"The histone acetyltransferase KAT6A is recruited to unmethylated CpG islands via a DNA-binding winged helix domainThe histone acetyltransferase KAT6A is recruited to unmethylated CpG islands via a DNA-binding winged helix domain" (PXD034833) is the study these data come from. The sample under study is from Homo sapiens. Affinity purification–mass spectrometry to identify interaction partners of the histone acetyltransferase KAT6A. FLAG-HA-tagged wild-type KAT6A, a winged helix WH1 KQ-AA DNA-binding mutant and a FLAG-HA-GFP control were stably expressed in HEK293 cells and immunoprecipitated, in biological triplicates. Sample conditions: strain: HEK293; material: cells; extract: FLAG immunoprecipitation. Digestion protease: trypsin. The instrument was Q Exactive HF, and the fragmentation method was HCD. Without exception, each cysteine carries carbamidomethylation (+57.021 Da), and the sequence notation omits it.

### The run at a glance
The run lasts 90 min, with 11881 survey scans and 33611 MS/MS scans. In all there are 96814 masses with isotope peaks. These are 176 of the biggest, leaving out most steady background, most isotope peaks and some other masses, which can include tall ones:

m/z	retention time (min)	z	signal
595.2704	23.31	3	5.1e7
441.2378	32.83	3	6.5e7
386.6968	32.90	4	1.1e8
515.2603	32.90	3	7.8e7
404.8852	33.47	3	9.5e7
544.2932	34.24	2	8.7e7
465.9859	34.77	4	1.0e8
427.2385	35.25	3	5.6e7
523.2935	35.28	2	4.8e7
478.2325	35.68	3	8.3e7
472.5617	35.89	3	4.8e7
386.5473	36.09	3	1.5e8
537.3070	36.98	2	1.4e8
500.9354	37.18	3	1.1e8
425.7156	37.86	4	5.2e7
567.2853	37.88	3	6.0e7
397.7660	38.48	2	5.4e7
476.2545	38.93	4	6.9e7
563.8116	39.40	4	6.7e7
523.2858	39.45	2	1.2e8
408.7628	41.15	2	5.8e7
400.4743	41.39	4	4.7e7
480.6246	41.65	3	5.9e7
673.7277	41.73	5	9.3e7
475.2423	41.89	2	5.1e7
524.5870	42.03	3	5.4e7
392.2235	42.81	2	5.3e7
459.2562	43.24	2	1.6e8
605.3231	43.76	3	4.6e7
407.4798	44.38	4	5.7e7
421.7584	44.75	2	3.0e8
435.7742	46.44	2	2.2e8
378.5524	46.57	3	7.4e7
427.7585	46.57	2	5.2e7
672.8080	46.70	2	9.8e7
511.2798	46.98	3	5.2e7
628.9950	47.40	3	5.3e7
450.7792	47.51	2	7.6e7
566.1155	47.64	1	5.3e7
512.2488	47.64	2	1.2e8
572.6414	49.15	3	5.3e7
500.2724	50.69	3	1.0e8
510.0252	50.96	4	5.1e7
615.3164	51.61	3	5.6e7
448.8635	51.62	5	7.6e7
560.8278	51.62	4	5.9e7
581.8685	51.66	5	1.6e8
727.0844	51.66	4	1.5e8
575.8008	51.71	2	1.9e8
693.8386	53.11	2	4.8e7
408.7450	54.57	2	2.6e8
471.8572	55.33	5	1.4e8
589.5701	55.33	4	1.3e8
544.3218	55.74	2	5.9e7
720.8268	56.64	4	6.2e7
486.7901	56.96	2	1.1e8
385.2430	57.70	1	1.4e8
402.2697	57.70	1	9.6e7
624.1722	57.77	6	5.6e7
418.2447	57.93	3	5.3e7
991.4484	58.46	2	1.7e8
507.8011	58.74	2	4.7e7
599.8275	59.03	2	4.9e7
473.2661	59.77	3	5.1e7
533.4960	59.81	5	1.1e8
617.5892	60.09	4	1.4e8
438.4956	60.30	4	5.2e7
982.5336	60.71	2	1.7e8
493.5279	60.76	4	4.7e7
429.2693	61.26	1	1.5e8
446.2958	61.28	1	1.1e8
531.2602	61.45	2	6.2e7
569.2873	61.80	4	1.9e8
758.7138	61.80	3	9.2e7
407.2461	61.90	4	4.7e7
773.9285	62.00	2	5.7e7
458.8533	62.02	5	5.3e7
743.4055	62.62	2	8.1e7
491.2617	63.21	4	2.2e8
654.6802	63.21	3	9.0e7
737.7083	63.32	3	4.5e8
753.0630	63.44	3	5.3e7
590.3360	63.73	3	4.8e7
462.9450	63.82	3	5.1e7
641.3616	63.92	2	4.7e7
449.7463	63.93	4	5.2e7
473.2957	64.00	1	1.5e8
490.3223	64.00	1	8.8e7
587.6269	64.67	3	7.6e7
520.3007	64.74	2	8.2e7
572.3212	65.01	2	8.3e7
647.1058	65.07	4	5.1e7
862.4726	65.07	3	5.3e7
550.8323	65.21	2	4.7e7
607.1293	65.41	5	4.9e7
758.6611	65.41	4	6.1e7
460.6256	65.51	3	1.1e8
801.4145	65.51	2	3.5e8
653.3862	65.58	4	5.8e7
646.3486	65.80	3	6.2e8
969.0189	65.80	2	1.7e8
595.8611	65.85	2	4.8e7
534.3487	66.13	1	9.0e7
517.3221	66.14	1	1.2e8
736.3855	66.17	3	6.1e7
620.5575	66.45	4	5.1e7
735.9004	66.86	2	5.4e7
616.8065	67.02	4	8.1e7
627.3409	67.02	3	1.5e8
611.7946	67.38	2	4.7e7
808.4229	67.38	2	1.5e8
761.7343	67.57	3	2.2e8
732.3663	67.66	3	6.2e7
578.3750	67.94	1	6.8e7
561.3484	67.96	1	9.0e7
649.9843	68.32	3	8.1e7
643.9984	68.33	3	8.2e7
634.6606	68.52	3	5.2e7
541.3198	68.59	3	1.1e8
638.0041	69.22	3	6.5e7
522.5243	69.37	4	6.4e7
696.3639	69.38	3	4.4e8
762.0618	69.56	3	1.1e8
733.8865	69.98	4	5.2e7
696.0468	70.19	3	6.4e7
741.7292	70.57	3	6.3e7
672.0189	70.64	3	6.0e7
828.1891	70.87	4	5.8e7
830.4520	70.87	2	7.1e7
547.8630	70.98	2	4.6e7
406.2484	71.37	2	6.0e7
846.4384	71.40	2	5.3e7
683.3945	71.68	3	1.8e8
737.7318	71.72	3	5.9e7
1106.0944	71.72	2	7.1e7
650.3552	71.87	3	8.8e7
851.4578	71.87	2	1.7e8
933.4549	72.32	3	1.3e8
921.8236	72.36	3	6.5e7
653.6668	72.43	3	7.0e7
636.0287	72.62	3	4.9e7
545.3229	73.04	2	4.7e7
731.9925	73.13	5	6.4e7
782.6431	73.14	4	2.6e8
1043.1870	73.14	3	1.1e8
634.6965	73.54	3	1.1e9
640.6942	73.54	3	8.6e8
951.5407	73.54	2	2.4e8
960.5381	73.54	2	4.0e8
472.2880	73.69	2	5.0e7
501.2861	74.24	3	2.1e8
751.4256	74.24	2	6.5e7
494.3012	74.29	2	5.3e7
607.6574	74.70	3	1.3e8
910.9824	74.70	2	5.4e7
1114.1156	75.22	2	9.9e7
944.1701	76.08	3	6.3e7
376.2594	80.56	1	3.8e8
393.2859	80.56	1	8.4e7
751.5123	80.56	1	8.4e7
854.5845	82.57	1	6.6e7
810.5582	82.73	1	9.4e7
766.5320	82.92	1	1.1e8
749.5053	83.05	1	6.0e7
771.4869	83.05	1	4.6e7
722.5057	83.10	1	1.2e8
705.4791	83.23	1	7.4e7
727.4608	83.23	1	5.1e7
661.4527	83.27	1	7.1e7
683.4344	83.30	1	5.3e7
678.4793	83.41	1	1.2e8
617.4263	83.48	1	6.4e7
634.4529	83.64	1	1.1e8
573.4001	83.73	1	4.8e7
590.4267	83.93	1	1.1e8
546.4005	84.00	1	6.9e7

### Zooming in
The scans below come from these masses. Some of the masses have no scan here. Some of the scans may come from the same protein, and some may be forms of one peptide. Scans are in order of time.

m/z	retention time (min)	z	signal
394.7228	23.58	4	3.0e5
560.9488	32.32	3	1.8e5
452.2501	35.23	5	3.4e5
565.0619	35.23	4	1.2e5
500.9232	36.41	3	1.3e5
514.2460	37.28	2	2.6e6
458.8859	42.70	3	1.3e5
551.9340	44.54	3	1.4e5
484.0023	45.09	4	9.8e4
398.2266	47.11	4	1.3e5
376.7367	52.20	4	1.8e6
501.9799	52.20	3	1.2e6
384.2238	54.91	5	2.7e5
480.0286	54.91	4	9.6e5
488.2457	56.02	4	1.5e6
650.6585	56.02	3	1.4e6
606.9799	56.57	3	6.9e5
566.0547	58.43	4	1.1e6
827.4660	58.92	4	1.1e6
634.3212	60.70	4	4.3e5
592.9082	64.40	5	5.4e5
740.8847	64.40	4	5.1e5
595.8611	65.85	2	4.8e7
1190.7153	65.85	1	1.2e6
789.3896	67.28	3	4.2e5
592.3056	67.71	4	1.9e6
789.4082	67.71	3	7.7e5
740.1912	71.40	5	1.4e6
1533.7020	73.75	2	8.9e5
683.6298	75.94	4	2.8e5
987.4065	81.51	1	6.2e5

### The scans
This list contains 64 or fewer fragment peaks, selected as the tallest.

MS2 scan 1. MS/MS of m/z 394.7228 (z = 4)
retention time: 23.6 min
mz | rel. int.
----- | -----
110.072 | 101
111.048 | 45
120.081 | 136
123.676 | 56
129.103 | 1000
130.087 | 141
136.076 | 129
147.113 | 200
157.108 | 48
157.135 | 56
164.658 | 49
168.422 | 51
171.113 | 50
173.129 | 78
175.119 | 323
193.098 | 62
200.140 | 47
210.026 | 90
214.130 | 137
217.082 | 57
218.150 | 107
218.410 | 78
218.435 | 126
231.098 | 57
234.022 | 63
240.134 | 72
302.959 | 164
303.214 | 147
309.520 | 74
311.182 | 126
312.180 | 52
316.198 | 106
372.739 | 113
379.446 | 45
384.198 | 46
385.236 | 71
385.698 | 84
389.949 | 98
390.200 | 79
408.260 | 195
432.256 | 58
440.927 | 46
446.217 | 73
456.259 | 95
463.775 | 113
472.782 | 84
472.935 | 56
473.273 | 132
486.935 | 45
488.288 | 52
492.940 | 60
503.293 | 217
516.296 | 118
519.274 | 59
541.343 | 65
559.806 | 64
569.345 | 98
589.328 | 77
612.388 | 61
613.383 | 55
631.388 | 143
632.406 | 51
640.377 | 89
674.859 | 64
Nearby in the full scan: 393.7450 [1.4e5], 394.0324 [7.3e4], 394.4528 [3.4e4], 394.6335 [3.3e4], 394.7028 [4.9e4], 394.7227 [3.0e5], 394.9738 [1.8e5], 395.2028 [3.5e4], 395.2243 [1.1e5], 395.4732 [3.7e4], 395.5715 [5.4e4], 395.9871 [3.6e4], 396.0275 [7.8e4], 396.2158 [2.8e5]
Matched peaks: y1 +R 175.119 | y2 +K 303.214 | y3 +E 432.256 | y4 +A 503.293 | y5 +K 631.388 | y5 2+ 316.198 | y6 2+ +L 372.739 | y7 2+ +A 408.260 | y8 2+ +E 472.782 | y9 2+ +S 516.296 | y10 2+ +S 559.806 | y12 2+ +TE 674.859 | y13 3+ +K 492.940 | y1-H2O 157.108 | y5-H2O 613.383 | y8-H2O 2+ 463.775
Candidates, best first:
1. VKTESSEALKAEKR - very strong, 99%

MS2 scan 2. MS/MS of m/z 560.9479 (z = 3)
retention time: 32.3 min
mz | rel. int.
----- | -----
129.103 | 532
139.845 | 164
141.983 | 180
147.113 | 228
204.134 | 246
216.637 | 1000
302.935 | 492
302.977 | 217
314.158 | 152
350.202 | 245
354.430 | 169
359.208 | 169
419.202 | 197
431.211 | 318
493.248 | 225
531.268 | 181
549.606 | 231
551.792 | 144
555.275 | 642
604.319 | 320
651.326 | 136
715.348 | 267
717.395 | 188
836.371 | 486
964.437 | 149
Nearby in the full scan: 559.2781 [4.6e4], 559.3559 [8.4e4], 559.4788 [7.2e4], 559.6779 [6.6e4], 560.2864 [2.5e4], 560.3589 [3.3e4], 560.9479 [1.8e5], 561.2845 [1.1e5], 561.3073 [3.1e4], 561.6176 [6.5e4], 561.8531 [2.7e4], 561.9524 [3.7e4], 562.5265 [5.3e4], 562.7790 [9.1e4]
Matched peaks: y1 +K 147.113 | y2 +G 204.134 | y8 836.371 | y9 +Q 964.437 | b3 +RFD 419.202 | b5 +GK 604.319 | b6 +L 717.395 | b6 2+ 359.208 | b9 2+ +QSE 531.268 | y1-H2O 129.103 | b6-H2O 2+ 350.202 | p-NH3 3+ 555.275
Candidates, best first:
1. RFDGKLQSESTNNGK - very strong, 99%

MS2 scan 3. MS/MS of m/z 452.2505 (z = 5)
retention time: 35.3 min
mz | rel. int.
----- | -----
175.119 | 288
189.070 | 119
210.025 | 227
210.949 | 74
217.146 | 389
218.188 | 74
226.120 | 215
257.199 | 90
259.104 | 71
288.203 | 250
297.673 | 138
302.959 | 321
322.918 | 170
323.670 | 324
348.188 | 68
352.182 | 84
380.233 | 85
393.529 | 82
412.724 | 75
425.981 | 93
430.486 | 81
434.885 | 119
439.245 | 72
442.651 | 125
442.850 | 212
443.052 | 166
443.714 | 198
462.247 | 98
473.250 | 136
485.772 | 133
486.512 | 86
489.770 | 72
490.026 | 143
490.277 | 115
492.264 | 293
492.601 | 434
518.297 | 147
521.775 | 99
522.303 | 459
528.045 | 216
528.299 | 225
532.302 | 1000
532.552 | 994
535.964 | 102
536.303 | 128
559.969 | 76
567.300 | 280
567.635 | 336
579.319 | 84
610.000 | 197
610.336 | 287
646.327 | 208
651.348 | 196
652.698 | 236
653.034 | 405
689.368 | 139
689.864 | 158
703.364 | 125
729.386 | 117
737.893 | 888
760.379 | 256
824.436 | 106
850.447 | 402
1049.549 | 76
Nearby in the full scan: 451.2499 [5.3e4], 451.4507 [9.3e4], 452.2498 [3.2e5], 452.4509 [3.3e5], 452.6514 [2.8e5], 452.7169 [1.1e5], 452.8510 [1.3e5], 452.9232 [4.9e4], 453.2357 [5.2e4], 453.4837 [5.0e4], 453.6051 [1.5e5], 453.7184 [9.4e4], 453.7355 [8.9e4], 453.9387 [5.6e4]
Matched peaks: y1 +R 175.119 | y2 +I 288.203 | y4 +AY 522.303 | y5 +E 651.348 | y11 2+ 689.368 | y12 2+ +P 737.893 | y12 3+ 492.264 | y14 2+ +PQ 850.447 | y14 3+ 567.300 | y15 3+ +K 610.000 | y16 3+ +K 652.698 | b2 +MG 189.070 | b14 3+ 536.303 | b15 3+ +E 579.319 | y12-NH3 2+ 729.386 | int(PGQR) 439.245 | y12 3+ M+1 492.601 | y14 3+ M+1 567.635 | y15 3+ M+1 610.336 | y16 3+ M+1 653.034 | y11 2+ M+1 689.864
Candidates, best first:
1. MGIKKPQPGQRQEKEAYIR - very strong, 99%

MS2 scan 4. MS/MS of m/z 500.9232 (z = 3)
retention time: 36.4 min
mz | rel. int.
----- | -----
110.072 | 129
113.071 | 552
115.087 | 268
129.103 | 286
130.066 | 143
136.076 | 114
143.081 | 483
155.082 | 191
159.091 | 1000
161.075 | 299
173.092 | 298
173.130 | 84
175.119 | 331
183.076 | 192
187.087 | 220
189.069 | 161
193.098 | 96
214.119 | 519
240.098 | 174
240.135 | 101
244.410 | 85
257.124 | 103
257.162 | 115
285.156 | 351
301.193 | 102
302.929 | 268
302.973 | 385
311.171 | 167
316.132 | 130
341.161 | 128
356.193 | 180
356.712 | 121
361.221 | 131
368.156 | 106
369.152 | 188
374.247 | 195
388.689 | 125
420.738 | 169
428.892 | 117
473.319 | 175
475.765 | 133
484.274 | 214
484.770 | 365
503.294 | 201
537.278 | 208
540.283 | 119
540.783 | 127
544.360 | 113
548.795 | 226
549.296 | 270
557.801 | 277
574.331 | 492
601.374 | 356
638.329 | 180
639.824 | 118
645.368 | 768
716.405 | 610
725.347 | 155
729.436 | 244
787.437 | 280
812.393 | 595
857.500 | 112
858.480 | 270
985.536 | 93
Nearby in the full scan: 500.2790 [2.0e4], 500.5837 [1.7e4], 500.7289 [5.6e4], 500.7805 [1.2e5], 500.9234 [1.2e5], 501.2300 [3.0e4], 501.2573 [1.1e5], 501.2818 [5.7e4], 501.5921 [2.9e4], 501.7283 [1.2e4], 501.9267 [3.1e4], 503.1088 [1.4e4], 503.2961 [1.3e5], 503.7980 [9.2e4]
Matched peaks: y1 +R 175.119 | y3 +AK 374.247 | y4 +V 473.319 | y5 +A 544.360 | y6 +G 601.374 | y6 2+ 301.193 | y7 +Q 729.436 | y8 +Q 857.500 | y9 +Q 985.536 | y10 2+ +E 557.801 | y7-NH3 2+ 356.712 | y8-NH3 2+ 420.738 | y9-NH3 2+ 484.770 | y10-H2O 2+ 548.795 | y10-NH3 2+ 549.296 | b2-H2O 183.076 | b3-H2O 369.152 | a2 173.092 | int(QGA) 257.124 | int(QGAV) 356.193 | immonium W 159.091
Candidates, best first:
1. EAWEQQQGAVAKR - very strong, 99%

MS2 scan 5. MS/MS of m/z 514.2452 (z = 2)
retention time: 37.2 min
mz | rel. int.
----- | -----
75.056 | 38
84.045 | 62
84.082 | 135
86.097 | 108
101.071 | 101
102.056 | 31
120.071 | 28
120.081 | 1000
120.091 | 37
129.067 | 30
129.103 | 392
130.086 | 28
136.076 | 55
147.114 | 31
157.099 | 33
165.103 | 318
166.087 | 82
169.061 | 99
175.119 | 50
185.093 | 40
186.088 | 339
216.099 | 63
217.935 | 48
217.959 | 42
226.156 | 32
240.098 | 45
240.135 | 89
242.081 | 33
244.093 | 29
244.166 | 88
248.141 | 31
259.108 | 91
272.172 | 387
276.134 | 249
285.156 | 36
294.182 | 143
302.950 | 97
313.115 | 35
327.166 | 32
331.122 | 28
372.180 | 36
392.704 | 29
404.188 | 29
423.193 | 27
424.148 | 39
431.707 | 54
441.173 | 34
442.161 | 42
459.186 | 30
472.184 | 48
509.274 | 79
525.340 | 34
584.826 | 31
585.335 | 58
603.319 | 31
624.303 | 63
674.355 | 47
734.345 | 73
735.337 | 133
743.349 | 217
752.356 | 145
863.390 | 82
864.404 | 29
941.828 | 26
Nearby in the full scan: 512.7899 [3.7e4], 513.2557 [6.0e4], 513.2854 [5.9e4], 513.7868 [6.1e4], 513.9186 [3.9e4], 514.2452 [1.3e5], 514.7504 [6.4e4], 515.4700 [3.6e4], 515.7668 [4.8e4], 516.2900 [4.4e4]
Matched peaks: y1 +F 166.087 | y2 +K 294.182 | y4 +SQ 509.274 | y5 +D 624.303 | y6 +Q 752.356 | b2 +FQ 276.134 | b3 +Q 404.188 | b7 2+ 431.707 | y6-H2O 734.345 | y6-NH3 735.337 | y7-NH3 863.390 | b2-NH3 259.108 | b7-NH3 2+ 423.193 | a2 248.141 | int(QQDS) 459.186 | immonium Q-NH3 84.045 | immonium K-NH3 84.082 | immonium Q 101.071 | immonium F 120.081
Candidates, best first:
1. FQQDSQKF - very strong, 99%

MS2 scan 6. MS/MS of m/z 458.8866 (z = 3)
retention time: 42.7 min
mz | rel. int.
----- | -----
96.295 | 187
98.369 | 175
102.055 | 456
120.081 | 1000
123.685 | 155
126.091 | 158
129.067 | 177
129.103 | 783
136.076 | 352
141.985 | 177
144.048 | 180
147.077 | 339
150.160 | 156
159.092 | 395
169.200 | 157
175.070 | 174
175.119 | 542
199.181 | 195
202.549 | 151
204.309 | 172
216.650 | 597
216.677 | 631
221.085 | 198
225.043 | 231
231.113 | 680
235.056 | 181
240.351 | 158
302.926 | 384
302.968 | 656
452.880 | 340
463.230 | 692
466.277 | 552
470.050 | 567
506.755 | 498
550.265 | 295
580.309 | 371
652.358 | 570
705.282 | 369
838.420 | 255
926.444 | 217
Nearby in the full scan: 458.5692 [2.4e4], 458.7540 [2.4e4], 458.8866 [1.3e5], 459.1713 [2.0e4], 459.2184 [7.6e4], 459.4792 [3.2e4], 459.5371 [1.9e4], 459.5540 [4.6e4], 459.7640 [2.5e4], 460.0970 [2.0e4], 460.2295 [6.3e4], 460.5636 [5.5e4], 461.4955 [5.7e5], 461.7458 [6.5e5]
Matched peaks: y1 +R 175.119 | y3 +YK 466.277 | y4 +W 652.358 | y6 +GE 838.420 | y7 2+ +S 463.230 | y9 2+ +SS 550.265 | b7-H2O 705.282 | p-H2O 3+ 452.880 | int(SS-CO) 147.077 | int(SS) 175.070 | immonium E 102.055 | immonium F 120.081 | immonium Y 136.076 | immonium W 159.092
Candidates, best first:
1. QFSSSGEWYKR - very strong, 99%

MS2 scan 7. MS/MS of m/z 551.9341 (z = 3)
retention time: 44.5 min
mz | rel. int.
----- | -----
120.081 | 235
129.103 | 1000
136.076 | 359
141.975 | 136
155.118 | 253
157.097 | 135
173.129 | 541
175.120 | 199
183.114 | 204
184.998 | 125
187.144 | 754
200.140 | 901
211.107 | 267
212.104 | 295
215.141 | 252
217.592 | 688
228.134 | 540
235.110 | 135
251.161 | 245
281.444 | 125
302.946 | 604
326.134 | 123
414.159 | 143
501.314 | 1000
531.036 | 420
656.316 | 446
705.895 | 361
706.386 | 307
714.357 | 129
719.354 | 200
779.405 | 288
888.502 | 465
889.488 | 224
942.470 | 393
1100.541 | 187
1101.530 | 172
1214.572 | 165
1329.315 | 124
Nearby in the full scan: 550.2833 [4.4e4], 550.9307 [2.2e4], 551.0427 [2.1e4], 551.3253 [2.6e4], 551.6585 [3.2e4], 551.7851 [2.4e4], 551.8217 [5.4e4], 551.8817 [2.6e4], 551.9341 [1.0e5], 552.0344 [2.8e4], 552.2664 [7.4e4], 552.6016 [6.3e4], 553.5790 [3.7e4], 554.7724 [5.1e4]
Matched peaks: y1 +R 175.120 | y4 +PKT 501.314 | y4 2+ 251.161 | y6 +YD 779.405 | y7 +Y 942.470 | y9 +SA 1100.541 | y10 +N 1214.572 | y11 2+ +P 656.316 | b2 +NL 228.134 | b2-NH3 211.107 | b3-NH3 326.134 | a2 200.140 | int(DPNS) 414.159 | immonium Y 136.076
Candidates, best first:
1. NLDPNSAYYDPKTR - very strong, 99%

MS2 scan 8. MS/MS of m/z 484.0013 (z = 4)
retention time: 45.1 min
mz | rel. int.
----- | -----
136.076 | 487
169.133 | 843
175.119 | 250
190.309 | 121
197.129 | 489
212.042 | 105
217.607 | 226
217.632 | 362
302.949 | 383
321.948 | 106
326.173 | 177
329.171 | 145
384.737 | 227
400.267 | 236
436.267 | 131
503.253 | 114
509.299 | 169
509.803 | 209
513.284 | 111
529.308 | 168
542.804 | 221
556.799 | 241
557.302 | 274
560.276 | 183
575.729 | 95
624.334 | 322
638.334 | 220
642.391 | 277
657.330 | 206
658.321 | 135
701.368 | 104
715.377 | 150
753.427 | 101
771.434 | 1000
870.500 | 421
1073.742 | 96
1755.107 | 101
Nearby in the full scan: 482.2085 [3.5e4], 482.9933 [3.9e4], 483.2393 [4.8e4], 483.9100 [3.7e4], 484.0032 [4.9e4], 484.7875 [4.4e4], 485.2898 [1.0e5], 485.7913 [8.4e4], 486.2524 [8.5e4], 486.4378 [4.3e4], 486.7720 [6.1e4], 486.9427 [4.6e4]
Matched peaks: y1 +R 175.119 | y5 503.253 | y6 +G 560.276 | y7 +P 657.330 | y7 2+ 329.171 | b9 2+ 513.284 | b10 2+ +S 556.799 | b11 2+ +Y 638.334 | b13 2+ +PG 715.377 | b4-H2O 436.267 | immonium Y 136.076 | b10 2+ M+1 557.302
Candidates, best first:
1. SPRLPFRGNSYPGAAEGR with an M+1 precursor - strong, 90%

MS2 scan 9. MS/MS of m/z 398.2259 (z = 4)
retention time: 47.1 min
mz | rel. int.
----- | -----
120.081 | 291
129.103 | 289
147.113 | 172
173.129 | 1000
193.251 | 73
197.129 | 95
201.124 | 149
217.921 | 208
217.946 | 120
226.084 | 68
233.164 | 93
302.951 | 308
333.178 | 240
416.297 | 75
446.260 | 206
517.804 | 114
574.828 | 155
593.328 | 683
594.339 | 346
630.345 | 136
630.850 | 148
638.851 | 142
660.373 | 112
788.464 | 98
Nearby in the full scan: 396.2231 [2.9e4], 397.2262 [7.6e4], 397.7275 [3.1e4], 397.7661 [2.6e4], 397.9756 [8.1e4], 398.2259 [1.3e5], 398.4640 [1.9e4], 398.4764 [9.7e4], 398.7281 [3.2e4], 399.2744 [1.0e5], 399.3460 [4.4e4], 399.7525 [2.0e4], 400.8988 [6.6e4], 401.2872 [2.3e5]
Matched peaks: y1 +K 147.113 | y3 +LR 416.297 | y5 +ED 660.373 | y6 +K 788.464 | y8 2+ +FV 517.804 | y9 2+ +N 574.828 | y10 2+ +Q 638.851 | y1-H2O 129.103 | y10-NH3 2+ 630.345 | immonium F 120.081 | y10-NH3 2+ M+1 630.850
Candidates, best first:
1. AQLQNFVKEDLRK with an M+1 precursor - very strong, 99%

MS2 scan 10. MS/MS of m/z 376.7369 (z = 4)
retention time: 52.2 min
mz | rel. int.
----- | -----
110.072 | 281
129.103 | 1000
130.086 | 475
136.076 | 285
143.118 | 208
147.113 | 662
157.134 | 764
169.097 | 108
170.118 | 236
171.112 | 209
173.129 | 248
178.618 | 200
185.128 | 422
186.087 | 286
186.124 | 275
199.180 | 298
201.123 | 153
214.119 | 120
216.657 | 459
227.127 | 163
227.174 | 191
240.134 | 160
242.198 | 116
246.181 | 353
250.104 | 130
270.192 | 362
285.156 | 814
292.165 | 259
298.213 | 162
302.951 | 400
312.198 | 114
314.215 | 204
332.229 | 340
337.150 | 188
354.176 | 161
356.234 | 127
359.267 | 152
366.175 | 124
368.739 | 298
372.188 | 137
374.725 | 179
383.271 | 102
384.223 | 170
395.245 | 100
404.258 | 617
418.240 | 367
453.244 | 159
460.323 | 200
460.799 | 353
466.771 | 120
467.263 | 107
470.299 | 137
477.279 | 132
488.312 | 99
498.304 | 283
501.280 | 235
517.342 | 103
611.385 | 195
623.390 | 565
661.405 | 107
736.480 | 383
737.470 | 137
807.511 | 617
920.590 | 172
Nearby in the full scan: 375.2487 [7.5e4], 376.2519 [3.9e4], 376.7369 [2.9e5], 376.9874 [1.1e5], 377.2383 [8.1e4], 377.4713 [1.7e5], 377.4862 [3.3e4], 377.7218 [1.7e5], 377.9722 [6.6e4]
Matched peaks: y1 +K 147.113 | y3 +GK 332.229 | y4 +K 460.323 | y5 +Y 623.390 | y5 2+ 312.198 | y6 +L 736.480 | y6 2+ 368.739 | y7 +A 807.511 | y7 2+ 404.258 | y8 +L 920.590 | y8 2+ 460.799 | y9 2+ +L 517.342 | b2 +VA 171.112 | b3 +N 285.156 | b4 +V 384.223 | y1-H2O 129.103 | y1-NH3 130.086 | b5-H2O 453.244 | a2 143.118 | int(LLA) 298.213 | int(ANVS) 372.188 | int(YKGK) 477.279 | immonium Y 136.076
Candidates, best first:
1. VANVSLLALYKGKK - very strong, 99%
Probably co-isolated: RLIDLHSPSEIVK/4 at m/z 377.47, with y2 246.181 | b2 270.192 | y3 359.267 | y4 488.312 | b4 498.304 | b5 611.385

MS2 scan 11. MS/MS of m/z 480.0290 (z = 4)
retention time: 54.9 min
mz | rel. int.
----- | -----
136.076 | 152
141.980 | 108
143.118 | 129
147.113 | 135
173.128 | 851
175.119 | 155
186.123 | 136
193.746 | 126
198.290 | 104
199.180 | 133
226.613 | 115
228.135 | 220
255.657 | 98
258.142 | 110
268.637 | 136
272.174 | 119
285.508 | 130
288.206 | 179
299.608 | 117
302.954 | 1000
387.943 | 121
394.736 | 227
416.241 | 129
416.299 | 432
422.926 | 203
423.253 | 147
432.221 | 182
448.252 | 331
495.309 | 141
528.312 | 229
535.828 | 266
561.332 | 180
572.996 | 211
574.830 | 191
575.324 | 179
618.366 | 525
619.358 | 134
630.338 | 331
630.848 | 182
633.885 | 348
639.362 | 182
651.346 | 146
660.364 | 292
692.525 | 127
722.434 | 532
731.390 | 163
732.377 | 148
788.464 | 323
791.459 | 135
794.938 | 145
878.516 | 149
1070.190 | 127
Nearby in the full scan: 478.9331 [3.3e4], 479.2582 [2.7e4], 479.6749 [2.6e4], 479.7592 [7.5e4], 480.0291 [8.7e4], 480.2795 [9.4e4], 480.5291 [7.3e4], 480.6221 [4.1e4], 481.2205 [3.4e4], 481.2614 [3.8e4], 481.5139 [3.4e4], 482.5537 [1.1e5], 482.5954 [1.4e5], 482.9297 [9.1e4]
Matched peaks: y1 +K 147.113 | y3 +LR 416.299 | y5 +ED 660.364 | y6 +K 788.464 | y6 2+ 394.736 | y9 2+ +NFV 574.830 | y13 2+ 794.938 | y14 3+ +K 572.996 | b5 528.312 | y10-NH3 2+ 630.338 | b5-H2O 2+ 255.657 | a2 173.128
Candidates, best first:
1. SIKAQLQNFVKEDLRK - very strong, 99%

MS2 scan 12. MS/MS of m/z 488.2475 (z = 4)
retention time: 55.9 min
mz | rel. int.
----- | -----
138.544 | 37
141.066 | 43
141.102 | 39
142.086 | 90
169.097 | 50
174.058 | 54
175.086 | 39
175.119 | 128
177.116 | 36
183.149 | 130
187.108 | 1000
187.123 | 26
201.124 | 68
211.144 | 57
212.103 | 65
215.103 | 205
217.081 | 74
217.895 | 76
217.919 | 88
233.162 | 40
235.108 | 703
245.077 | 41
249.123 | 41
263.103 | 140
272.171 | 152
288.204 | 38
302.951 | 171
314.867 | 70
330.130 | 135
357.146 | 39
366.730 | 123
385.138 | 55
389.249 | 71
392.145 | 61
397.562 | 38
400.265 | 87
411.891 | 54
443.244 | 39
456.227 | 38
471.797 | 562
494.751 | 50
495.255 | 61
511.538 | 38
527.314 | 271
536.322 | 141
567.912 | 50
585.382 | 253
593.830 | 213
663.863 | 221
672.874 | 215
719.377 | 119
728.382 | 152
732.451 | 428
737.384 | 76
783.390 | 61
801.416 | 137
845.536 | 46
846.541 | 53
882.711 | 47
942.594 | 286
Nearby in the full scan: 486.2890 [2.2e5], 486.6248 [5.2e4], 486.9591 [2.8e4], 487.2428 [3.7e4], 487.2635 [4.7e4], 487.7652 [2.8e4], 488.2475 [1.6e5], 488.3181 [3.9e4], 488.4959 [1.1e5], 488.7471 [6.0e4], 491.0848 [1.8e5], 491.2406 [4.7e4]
Matched peaks: y1 +R 175.119 | y2 +P 272.171 | y3 +K 400.265 | y5 +GK 585.382 | y6 +F 732.451 | y6 2+ 366.730 | y7 +I 845.536 | y8 +P 942.594 | y8 2+ 471.797 | y8 3+ 314.867 | y9 2+ +E 536.322 | y10 2+ +D 593.830 | y12 2+ +GT 672.874 | y13 2+ +E 737.384 | b2 +DV 215.103 | b3 +D 330.130 | y9-H2O 2+ 527.314 | y12-H2O 2+ 663.863 | y13-H2O 2+ 728.382 | a2 187.108 | int(PI-CO) 183.149 | int(PI) 211.144 | int(TD) 217.081 | int(DF-CO) 235.108 | int(DE) 245.077 | int(DF) 263.103 | int(DFE) 392.145
Candidates, best first:
1. DVDFEGTDEPIFGKKPR - very strong, 99%

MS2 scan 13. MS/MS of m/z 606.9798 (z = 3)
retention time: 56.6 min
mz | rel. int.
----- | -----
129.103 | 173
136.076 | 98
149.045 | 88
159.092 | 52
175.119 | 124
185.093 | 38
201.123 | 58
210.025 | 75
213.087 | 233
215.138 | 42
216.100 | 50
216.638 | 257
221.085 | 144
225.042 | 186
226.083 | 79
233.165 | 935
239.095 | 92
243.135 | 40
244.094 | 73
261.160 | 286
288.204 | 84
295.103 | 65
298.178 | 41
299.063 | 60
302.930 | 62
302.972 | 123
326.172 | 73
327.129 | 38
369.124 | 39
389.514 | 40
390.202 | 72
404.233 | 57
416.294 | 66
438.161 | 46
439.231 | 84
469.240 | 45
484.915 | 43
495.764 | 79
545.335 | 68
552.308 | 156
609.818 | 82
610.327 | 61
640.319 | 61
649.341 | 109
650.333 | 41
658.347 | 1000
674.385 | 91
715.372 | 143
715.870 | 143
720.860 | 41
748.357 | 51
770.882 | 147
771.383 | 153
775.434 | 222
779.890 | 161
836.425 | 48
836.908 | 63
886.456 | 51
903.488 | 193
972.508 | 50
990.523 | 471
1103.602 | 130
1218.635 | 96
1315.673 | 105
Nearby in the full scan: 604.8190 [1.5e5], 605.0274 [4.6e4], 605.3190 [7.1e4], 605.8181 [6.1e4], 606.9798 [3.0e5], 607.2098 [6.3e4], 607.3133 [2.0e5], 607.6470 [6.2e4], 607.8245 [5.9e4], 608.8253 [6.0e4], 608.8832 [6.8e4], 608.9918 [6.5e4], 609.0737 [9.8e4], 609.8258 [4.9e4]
Matched peaks: y1 +R 175.119 | y2 +L 288.204 | y3 +K 416.294 | y4 +E 545.335 | y5 +E 674.385 | y6 +T 775.434 | y7 +Q 903.488 | y8 +S 990.523 | y8 2+ 495.764 | y9 +L 1103.602 | y9 2+ 552.308 | y10 +D 1218.635 | y10 2+ 609.818 | y11 +P 1315.673 | y11 2+ 658.347 | y12 2+ +N 715.372 | y13 2+ +E 779.890 | y14 2+ +L 836.425 | b2 +FL 261.160 | b3 +E 390.202 | y7-NH3 886.456 | y8-H2O 972.508 | y11-H2O 2+ 649.341 | y13-H2O 2+ 770.882 | y13-NH3 2+ 771.383 | a2 233.165 | int(PD-CO) 185.093 | int(LS) 201.123 | int(PD) 213.087 | int(LE-CO) 215.138 | int(SQ) 216.100 | int(EN-H2O) 226.083 | int(LE) 243.135 | int(EN) 244.094 | int(PDL) 326.172 | int(NPD) 327.129 | y12 2+ M+1 715.870
Candidates, best first:
1. FLENPDLSQTEEKLR - very strong, 99%

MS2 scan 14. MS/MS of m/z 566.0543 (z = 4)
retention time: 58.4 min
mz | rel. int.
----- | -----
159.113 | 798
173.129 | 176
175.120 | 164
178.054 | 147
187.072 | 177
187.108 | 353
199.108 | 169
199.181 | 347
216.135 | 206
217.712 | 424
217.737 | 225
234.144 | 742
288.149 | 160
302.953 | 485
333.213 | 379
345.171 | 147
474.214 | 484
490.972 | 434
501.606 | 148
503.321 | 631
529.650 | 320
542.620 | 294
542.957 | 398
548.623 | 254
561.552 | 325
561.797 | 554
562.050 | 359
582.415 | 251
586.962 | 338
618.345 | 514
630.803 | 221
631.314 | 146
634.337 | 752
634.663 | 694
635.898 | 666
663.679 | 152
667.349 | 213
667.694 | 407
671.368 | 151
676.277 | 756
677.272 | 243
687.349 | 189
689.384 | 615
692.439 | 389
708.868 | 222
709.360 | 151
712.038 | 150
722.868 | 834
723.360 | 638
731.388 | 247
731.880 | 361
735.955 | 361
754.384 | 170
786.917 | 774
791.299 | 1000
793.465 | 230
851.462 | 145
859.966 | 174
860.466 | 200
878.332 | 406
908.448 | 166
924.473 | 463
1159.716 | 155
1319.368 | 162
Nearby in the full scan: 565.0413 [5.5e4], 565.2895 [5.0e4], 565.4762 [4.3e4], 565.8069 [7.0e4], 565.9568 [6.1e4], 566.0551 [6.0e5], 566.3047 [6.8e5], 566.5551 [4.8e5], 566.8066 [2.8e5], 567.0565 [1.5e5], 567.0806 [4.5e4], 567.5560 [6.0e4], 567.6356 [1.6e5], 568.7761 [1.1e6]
Matched peaks: y2 +SK 234.144 | y3 +V 333.213 | y5 +GI 503.321 | y6 +D 618.345 | y7 +A 689.384 | y12 2+ 635.898 | y13 2+ +I 692.439 | y14 2+ +S 735.955 | y14 3+ 490.972 | y15 2+ +D 793.465 | b2 +RM 288.149 | b3 +G 345.171 | b4 +E 474.214 | b6 +SD 676.277 | b7 +D 791.299 | b8 +S 878.332 | b11 2+ +ILR 630.803 | b12 2+ +L 687.349 | b13 2+ +A 722.868 | b14 2+ +K 786.917 | b15 3+ +A 548.623 | b16 3+ +D 586.962 | b17 2+ +G 908.448 | y2-H2O 216.135 | y7-H2O 671.368 | p-H2O 4+ 561.552 | p-NH3 4+ 561.797 | int(VS-CO) 159.113 | int(GE) 187.072 | int(VS) 187.108 | p-NH3 4+ M+1 562.050
Candidates, best first:
1. RMGESDDSILRLAKADGIVSK - very strong, 99%

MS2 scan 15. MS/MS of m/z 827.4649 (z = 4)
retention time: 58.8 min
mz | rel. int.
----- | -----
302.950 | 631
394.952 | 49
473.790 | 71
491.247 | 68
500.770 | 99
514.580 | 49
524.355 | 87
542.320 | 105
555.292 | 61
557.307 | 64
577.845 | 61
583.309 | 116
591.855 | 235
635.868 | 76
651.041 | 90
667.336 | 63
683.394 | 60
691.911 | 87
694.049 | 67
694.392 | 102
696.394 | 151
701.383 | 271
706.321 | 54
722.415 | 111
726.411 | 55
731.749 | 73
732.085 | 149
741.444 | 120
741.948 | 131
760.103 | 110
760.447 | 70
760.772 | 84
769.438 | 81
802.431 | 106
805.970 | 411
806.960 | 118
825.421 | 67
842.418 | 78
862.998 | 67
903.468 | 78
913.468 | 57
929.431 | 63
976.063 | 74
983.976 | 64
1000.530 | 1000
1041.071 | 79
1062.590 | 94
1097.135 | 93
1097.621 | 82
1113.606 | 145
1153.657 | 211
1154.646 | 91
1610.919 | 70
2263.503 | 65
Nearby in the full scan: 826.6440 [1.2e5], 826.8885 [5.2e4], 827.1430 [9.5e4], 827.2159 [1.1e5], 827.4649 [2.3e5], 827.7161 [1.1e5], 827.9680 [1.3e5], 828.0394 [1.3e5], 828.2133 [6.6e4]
Matched peaks: nothing assigned
Candidates, best first: unknown

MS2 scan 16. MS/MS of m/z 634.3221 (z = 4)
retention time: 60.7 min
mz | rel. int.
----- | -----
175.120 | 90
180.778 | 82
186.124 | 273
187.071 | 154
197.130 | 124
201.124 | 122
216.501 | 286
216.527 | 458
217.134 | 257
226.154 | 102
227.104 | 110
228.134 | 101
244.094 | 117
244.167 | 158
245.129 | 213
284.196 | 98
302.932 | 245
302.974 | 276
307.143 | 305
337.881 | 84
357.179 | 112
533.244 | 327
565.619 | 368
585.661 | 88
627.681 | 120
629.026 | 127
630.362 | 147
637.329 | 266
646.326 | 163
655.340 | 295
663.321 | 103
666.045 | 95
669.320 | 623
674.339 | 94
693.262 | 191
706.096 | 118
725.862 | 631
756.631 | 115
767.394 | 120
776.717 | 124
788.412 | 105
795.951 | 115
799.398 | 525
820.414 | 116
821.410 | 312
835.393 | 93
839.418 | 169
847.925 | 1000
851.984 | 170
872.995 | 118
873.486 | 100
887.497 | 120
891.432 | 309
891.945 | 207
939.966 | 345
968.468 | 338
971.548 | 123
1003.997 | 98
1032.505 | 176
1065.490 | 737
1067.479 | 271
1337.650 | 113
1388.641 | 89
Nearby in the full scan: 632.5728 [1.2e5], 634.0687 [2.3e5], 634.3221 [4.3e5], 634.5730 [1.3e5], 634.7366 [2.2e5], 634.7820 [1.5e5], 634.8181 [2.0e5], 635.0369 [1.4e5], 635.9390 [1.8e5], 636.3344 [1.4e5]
Matched peaks: y2 +CK 307.143 | y4 +PE 533.244 | y5 +C 693.262 | y8 +PFK 1065.490 | y11 +SGK 1337.650 | y11 2+ 669.320 | y12 2+ +L 725.862 | y13 2+ +F 799.398 | y14 2+ +P 847.925 | y14 3+ 565.619 | y15 2+ +S 891.432 | y16 2+ +P 939.966 | y17 2+ +G 968.468 | y18 2+ +A 1003.997 | y19 2+ +G 1032.505 | b3 +IGL 284.196 | b8 655.340 | b10 +PS 839.418 | b8-H2O 637.329 | b10-H2O 821.410 | int(GK) 186.124 | int(GE) 187.071 | int(LS) 201.124 | int(PF-CO) 217.134 | int(KP) 226.154 | int(PE) 227.104 | int(GLG) 228.134 | int(GEG) 244.094 | int(PF) 245.129 | int(GLGE) 357.179 | int(PFLSGK) 630.362
Candidates, best first:
1. IGLGEGAGPSPFLSGKPFKCPECK with an M+1 precursor - very strong, 99%

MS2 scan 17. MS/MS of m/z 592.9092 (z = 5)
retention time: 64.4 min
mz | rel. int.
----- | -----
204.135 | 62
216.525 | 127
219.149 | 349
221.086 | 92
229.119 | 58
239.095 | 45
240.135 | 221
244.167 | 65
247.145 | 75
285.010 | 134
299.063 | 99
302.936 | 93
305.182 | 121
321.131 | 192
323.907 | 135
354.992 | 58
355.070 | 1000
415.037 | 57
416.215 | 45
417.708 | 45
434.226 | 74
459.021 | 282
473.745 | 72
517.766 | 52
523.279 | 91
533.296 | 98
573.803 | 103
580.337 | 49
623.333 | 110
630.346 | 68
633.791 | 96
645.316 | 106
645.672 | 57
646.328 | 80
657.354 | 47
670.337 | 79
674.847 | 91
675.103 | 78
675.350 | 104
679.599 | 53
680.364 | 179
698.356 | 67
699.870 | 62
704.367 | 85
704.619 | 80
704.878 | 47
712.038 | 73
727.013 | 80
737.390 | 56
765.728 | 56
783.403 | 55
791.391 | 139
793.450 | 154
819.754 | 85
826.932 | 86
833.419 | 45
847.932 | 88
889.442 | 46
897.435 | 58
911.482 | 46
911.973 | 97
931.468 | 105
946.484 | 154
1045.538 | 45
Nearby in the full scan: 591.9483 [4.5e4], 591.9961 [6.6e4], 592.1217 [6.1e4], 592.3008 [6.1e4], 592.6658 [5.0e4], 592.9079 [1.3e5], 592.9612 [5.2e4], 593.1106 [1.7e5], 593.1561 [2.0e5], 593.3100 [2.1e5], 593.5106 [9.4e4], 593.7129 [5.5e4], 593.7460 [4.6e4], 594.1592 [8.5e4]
Matched peaks: y2 +GK 204.135 | y3 +T 305.182 | y4 +E 434.226 | y5 +V 533.296 | y6 +F 680.364 | y7 +L 793.450 | y12 2+ 698.356 | y14 2+ +GE 791.391 | y15 2+ +L 847.932 | y16 2+ +K 911.973 | y21 3+ 819.754 | b2 +FV 247.145 | b7 897.435 | y4-H2O 416.215 | a2 219.149
Candidates, best first:
1. FVEKYTELQKLGETDEEKLFVETGK - very strong, 99%

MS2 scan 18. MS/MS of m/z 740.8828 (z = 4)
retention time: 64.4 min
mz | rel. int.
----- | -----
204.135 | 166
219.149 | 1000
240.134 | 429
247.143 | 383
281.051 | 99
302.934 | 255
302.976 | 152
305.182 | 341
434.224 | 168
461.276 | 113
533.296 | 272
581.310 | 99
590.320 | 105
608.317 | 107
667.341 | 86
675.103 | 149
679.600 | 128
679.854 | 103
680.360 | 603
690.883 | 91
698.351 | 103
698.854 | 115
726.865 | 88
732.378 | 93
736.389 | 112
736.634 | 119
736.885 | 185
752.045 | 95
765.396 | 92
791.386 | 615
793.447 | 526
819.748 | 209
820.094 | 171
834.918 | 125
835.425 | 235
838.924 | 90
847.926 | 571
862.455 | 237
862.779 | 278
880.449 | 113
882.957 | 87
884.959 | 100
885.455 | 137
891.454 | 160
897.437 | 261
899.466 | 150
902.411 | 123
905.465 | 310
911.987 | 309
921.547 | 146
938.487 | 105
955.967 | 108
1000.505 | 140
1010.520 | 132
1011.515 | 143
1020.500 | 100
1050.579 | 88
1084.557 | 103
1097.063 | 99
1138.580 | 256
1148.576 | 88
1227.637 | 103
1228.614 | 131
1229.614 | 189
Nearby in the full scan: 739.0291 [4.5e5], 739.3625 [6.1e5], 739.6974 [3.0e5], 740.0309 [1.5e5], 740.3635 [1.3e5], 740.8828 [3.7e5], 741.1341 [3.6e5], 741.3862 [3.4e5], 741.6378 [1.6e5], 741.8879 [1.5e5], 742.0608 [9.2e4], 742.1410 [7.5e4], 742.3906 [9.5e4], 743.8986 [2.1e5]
The same neutral mass as scan 17, in a different charge state and at about the same time. The peaks in common include that scan's y5, y6, y7, y12 2+, y14 2+, y15 2+, y16 2+ and y21 3+.
Matched peaks: y2 +GK 204.135 | y3 +T 305.182 | y4 +E 434.224 | y5 +V 533.296 | y6 +F 680.360 | y7 +L 793.447 | y8 +K 921.547 | y8 2+ 461.276 | y9 +E 1050.579 | y10 2+ +E 590.320 | y12 2+ +TD 698.351 | y14 2+ +GE 791.386 | y15 2+ +L 847.926 | y16 2+ +K 911.987 | y16 3+ 608.317 | y19 2+ +ELQ 1097.063 | y20 3+ +T 765.396 | y21 3+ +Y 819.748 | y22 3+ +K 862.455 | y23 3+ +E 905.465 | y24 3+ +V 938.487 | b2 +FV 247.143 | b5 +EKY 667.341 | b7 +TE 897.437 | b8 +L 1010.520 | b9 +Q 1138.580 | b15 2+ 891.454 | b16 2+ +E 955.967 | b17 2+ +E 1020.500 | b18 2+ +K 1084.557 | y10-H2O 2+ 581.310 | y15-H2O 2+ 838.924 | a2 219.149 | p-H2O 4+ 736.389 | p-NH3 4+ 736.634 | y12 2+ M+1 698.854 | p-NH3 4+ M+1 736.885 | b8 M+1 1011.515
Candidates, best first:
1. FVEKYTELQKLGETDEEKLFVETGK - very strong, 99%

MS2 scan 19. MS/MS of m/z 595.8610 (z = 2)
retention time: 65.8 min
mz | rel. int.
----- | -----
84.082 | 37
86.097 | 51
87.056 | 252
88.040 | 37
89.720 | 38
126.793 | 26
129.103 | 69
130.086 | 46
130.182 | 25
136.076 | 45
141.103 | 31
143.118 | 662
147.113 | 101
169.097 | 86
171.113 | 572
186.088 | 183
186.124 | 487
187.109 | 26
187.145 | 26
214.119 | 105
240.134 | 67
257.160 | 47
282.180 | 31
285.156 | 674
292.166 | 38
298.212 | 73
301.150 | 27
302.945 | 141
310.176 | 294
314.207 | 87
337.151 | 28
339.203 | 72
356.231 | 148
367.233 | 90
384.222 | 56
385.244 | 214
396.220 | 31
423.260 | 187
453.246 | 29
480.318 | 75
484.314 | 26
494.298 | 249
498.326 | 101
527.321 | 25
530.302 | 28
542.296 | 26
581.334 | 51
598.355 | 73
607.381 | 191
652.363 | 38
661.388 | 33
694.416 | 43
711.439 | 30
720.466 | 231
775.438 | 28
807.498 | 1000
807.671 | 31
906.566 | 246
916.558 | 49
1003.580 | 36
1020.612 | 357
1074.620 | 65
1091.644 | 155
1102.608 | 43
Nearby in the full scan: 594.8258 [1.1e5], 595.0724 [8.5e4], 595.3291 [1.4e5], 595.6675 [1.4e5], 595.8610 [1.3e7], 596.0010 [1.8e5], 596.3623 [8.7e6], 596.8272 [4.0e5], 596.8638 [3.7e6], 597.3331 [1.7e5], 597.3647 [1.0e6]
Relative to scan 10, this peptide measures about 313.21 Da lighter. The peaks in common include that scan's b2, b3, b4 and y1. Shifted by that mass: that scan's y5 to 310.176 (y2 here), y6 to 423.260 (y3 here), y7 to 494.298 (y4 here), y8 to 607.381 (y5 here).
Matched peaks: y1 +K 147.113 | y2 +Y 310.176 | y3 +L 423.260 | y4 +A 494.298 | y5 +L 607.381 | y6 +L 720.466 | y7 +S 807.498 | y8 +V 906.566 | y9 +N 1020.612 | y10 +A 1091.644 | b2 +VA 171.113 | b3 +N 285.156 | b4 +V 384.222 | y1-H2O 129.103 | y1-NH3 130.086 | y2-H2O 292.166 | y9-NH3 1003.580 | y10-NH3 1074.620 | b5-H2O 453.246 | a2 143.118 | a3 257.160 | a4 356.231 | int(VS-H2O) 169.097 | int(AN) 186.088 | int(NV-CO) 186.124 | int(VS) 187.109 | int(NV) 214.119 | int(LLA) 298.212 | int(NVS) 301.150 | int(SLL) 314.207 | int(SLLA) 385.244 | immonium K-NH3 84.082 | immonium L/I 86.097 | immonium N 87.056 | immonium Y 136.076
Candidates, best first:
1. VANVSLLALYK - very strong, 99%

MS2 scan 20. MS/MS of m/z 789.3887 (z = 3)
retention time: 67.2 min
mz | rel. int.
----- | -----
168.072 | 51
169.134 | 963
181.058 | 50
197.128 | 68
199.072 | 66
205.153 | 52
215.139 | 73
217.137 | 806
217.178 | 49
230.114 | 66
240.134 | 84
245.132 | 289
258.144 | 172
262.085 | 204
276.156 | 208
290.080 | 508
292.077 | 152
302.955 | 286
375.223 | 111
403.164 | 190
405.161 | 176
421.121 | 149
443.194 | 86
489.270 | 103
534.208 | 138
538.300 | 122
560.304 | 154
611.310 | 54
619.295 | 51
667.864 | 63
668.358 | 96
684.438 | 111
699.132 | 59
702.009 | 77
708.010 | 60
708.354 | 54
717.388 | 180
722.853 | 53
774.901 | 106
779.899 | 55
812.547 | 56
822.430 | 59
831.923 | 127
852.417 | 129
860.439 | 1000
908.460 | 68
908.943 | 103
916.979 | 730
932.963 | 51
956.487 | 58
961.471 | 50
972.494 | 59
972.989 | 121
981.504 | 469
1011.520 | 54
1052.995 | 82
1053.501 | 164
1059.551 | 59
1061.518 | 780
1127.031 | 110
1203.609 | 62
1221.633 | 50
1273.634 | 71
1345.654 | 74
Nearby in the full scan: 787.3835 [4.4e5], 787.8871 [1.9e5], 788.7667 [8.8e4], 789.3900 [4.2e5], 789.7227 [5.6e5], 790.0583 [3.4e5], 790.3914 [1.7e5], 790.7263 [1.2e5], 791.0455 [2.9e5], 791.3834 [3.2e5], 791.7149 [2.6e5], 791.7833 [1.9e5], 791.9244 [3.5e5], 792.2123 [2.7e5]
Matched peaks: y2 +EK 276.156 | y3 +V 375.223 | y4 +N 489.270 | y5 +A 560.304 | y7 +YE 852.417 | y10 +NRV 1221.633 | y10 2+ 611.310 | y11 2+ +I 667.864 | y12 2+ +V 717.388 | y13 2+ +D 774.901 | y14 2+ +N 831.923 | y15 2+ +G 860.439 | y16 2+ +L 916.979 | y17 2+ +E 981.504 | y18 2+ +C 1061.518 | y18 3+ 708.010 | y19 2+ +M 1127.031 | b2 +LM 245.132 | b3 +C 405.161 | b4 +E 534.208 | b12 2+ 708.354 | y2-H2O 258.144 | y10-H2O 1203.609 | y16-NH3 2+ 908.460 | y17-H2O 2+ 972.494 | y17-NH3 2+ 972.989 | y18-NH3 2+ 1052.995 | a2 217.137 | int(CE-CO) 262.085 | int(CE) 290.080 | int(MC) 292.077 | int(CEL) 403.164 | int(MCE) 421.121 | y18-NH3 2+ M+1 1053.501
Candidates, best first:
1. LMCELGNDVINRVYEANVEK - very strong, 99%

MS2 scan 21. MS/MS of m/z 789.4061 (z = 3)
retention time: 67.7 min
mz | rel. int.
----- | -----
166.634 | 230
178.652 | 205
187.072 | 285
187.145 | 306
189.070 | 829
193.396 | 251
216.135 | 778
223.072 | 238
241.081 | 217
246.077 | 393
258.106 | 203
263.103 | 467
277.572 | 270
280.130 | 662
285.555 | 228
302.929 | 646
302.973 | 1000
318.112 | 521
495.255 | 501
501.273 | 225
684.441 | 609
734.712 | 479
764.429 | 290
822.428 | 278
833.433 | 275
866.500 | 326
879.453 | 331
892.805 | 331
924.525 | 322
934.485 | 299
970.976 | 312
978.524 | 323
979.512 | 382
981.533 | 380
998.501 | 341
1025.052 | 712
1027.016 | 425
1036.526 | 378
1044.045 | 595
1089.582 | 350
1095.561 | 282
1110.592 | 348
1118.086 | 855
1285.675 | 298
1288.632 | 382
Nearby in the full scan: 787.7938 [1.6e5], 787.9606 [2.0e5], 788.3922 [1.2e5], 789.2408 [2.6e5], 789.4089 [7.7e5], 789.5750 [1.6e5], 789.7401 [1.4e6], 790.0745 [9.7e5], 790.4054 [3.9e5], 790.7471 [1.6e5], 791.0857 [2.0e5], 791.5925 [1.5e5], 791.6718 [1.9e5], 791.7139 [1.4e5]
Matched peaks: y2 +NF 280.130 | y4 +SK 495.255 | y7 +GIV 764.429 | y8 +D 879.453 | y16 2+ 866.500 | y18 2+ +DD 981.533 | y19 2+ +S 1025.052 | y20 2+ +E 1089.582 | y21 2+ +G 1118.086 | b2 +MG 189.070 | b3 +E 318.112 | b12 1288.632 | b20 2+ 1044.045 | y2-NH3 263.103 | b19-H2O 2+ 970.976 | int(GE) 187.072 | int(SK) 216.135
Candidates, best first:
1. MGESDDSILRLAKADGIVSKNF - strong, 90%

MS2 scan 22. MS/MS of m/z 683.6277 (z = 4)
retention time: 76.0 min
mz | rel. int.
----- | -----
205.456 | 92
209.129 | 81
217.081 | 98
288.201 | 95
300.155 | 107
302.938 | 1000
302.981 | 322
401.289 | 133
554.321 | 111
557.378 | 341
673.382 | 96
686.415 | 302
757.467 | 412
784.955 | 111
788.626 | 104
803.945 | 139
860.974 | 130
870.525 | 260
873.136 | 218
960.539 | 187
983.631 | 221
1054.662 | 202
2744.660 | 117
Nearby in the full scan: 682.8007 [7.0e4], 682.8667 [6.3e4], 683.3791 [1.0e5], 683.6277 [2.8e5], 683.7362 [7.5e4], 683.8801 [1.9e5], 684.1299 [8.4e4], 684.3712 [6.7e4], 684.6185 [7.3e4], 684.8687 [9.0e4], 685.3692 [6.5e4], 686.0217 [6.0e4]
Matched peaks: y2 +LR 288.201 | y3 +I 401.289 | y5 +GV 557.378 | y6 +E 686.415 | y7 +A 757.467 | y8 +L 870.525 | y9 +L 983.631 | y10 +A 1054.662 | y24 3+ 873.136 | b3 +LGE 300.155 | int(TD) 217.081
Candidates, best first:
1. LGETDEEKLFVETGKALLAEGVILR with an M+1 precursor - strong, 90%

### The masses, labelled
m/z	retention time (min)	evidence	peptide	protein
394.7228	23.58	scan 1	VKTESSEALKAEKR	MAP1A
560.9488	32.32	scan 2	RFDGKLQSESTNNGK	MTREX
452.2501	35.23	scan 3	MGIKKPQPGQRQEKEAYIR	ACAP2
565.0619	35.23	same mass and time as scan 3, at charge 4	MGIKKPQPGQRQEKEAYIR	ACAP2
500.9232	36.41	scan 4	EAWEQQQGAVAKR	NOP9
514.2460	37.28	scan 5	FQQDSQKF	ACAP2
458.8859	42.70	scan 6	QFSSSGEWYKR	SLU7
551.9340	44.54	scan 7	NLDPNSAYYDPKTR	SLU7
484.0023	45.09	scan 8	SPRLPFRGNSYPGAAEGR with an M+1 precursor	ZNF629
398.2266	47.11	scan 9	AQLQNFVKEDLRK with an M+1 precursor	ACAP2
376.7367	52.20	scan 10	VANVSLLALYKGKK	RPS23
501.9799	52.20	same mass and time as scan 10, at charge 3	VANVSLLALYKGKK	RPS23
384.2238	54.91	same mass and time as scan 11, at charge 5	SIKAQLQNFVKEDLRK	ACAP2
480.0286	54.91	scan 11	SIKAQLQNFVKEDLRK	ACAP2
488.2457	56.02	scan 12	DVDFEGTDEPIFGKKPR	MTREX
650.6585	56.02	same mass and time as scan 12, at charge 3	DVDFEGTDEPIFGKKPR	MTREX
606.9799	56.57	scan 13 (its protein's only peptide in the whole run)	FLENPDLSQTEEKLR	METTL17 (rests on one peptide)
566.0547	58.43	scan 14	RMGESDDSILRLAKADGIVSK	RPS21
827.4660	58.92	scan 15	no label	-
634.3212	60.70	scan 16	IGLGEGAGPSPFLSGKPFKCPECK with an M+1 precursor	ZNF629
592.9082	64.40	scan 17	FVEKYTELQKLGETDEEKLFVETGK	MRPS23
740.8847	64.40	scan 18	FVEKYTELQKLGETDEEKLFVETGK	MRPS23
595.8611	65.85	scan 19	VANVSLLALYK	RPS23
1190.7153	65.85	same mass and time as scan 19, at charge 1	VANVSLLALYK	RPS23
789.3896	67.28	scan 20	LMCELGNDVINRVYEANVEK	ACAP2
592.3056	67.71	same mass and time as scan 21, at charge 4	MGESDDSILRLAKADGIVSKNF	RPS21
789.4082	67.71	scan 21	MGESDDSILRLAKADGIVSKNF	RPS21
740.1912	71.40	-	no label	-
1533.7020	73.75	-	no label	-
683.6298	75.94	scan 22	LGETDEEKLFVETGKALLAEGVILR with an M+1 precursor	MRPS23
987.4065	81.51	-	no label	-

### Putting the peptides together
- Scans 2 and 12: 2 peptides of Exosome RNA helicase MTR4 (MTREX, P42285). These scans cover residues 47-61 and 65-81 of its 1042 residues.
- Scans 3, 5, 9, 11 and 20: 5 peptides of Arf-GAP with coiled-coil, ANK repeat and PH domain-containing protein 2 (ACAP2, Q15057). These scans cover residues 104-119, 466-504 and 771-778 of its 778 residues.
- Scans 6 and 7: 2 peptides of Pre-mRNA-splicing factor SLU7 (SLU7, O95391). These scans cover residues 94-104 and 277-290 of its 586 residues.
- Scans 8 and 16: 2 peptides of Zinc finger protein 629 (ZNF629, Q9UEG4). These scans cover residues 616-633 and 697-720 of its 869 residues.
- Scans 10 and 19: 2 peptides of Small ribosomal subunit protein uS12 (RPS23, P62266). These scans cover residues 125-138 of its 143 residues.
- Scans 14 and 21: 2 peptides of Small ribosomal subunit protein eS21 (RPS21, P63220). These scans cover residues 61-83 of its 83 residues.
- Scans 17, 18 and 22: 2 peptides of Small ribosomal subunit protein mS23 (MRPS23, Q9Y3D9). These scans cover residues 99-133 of its 190 residues.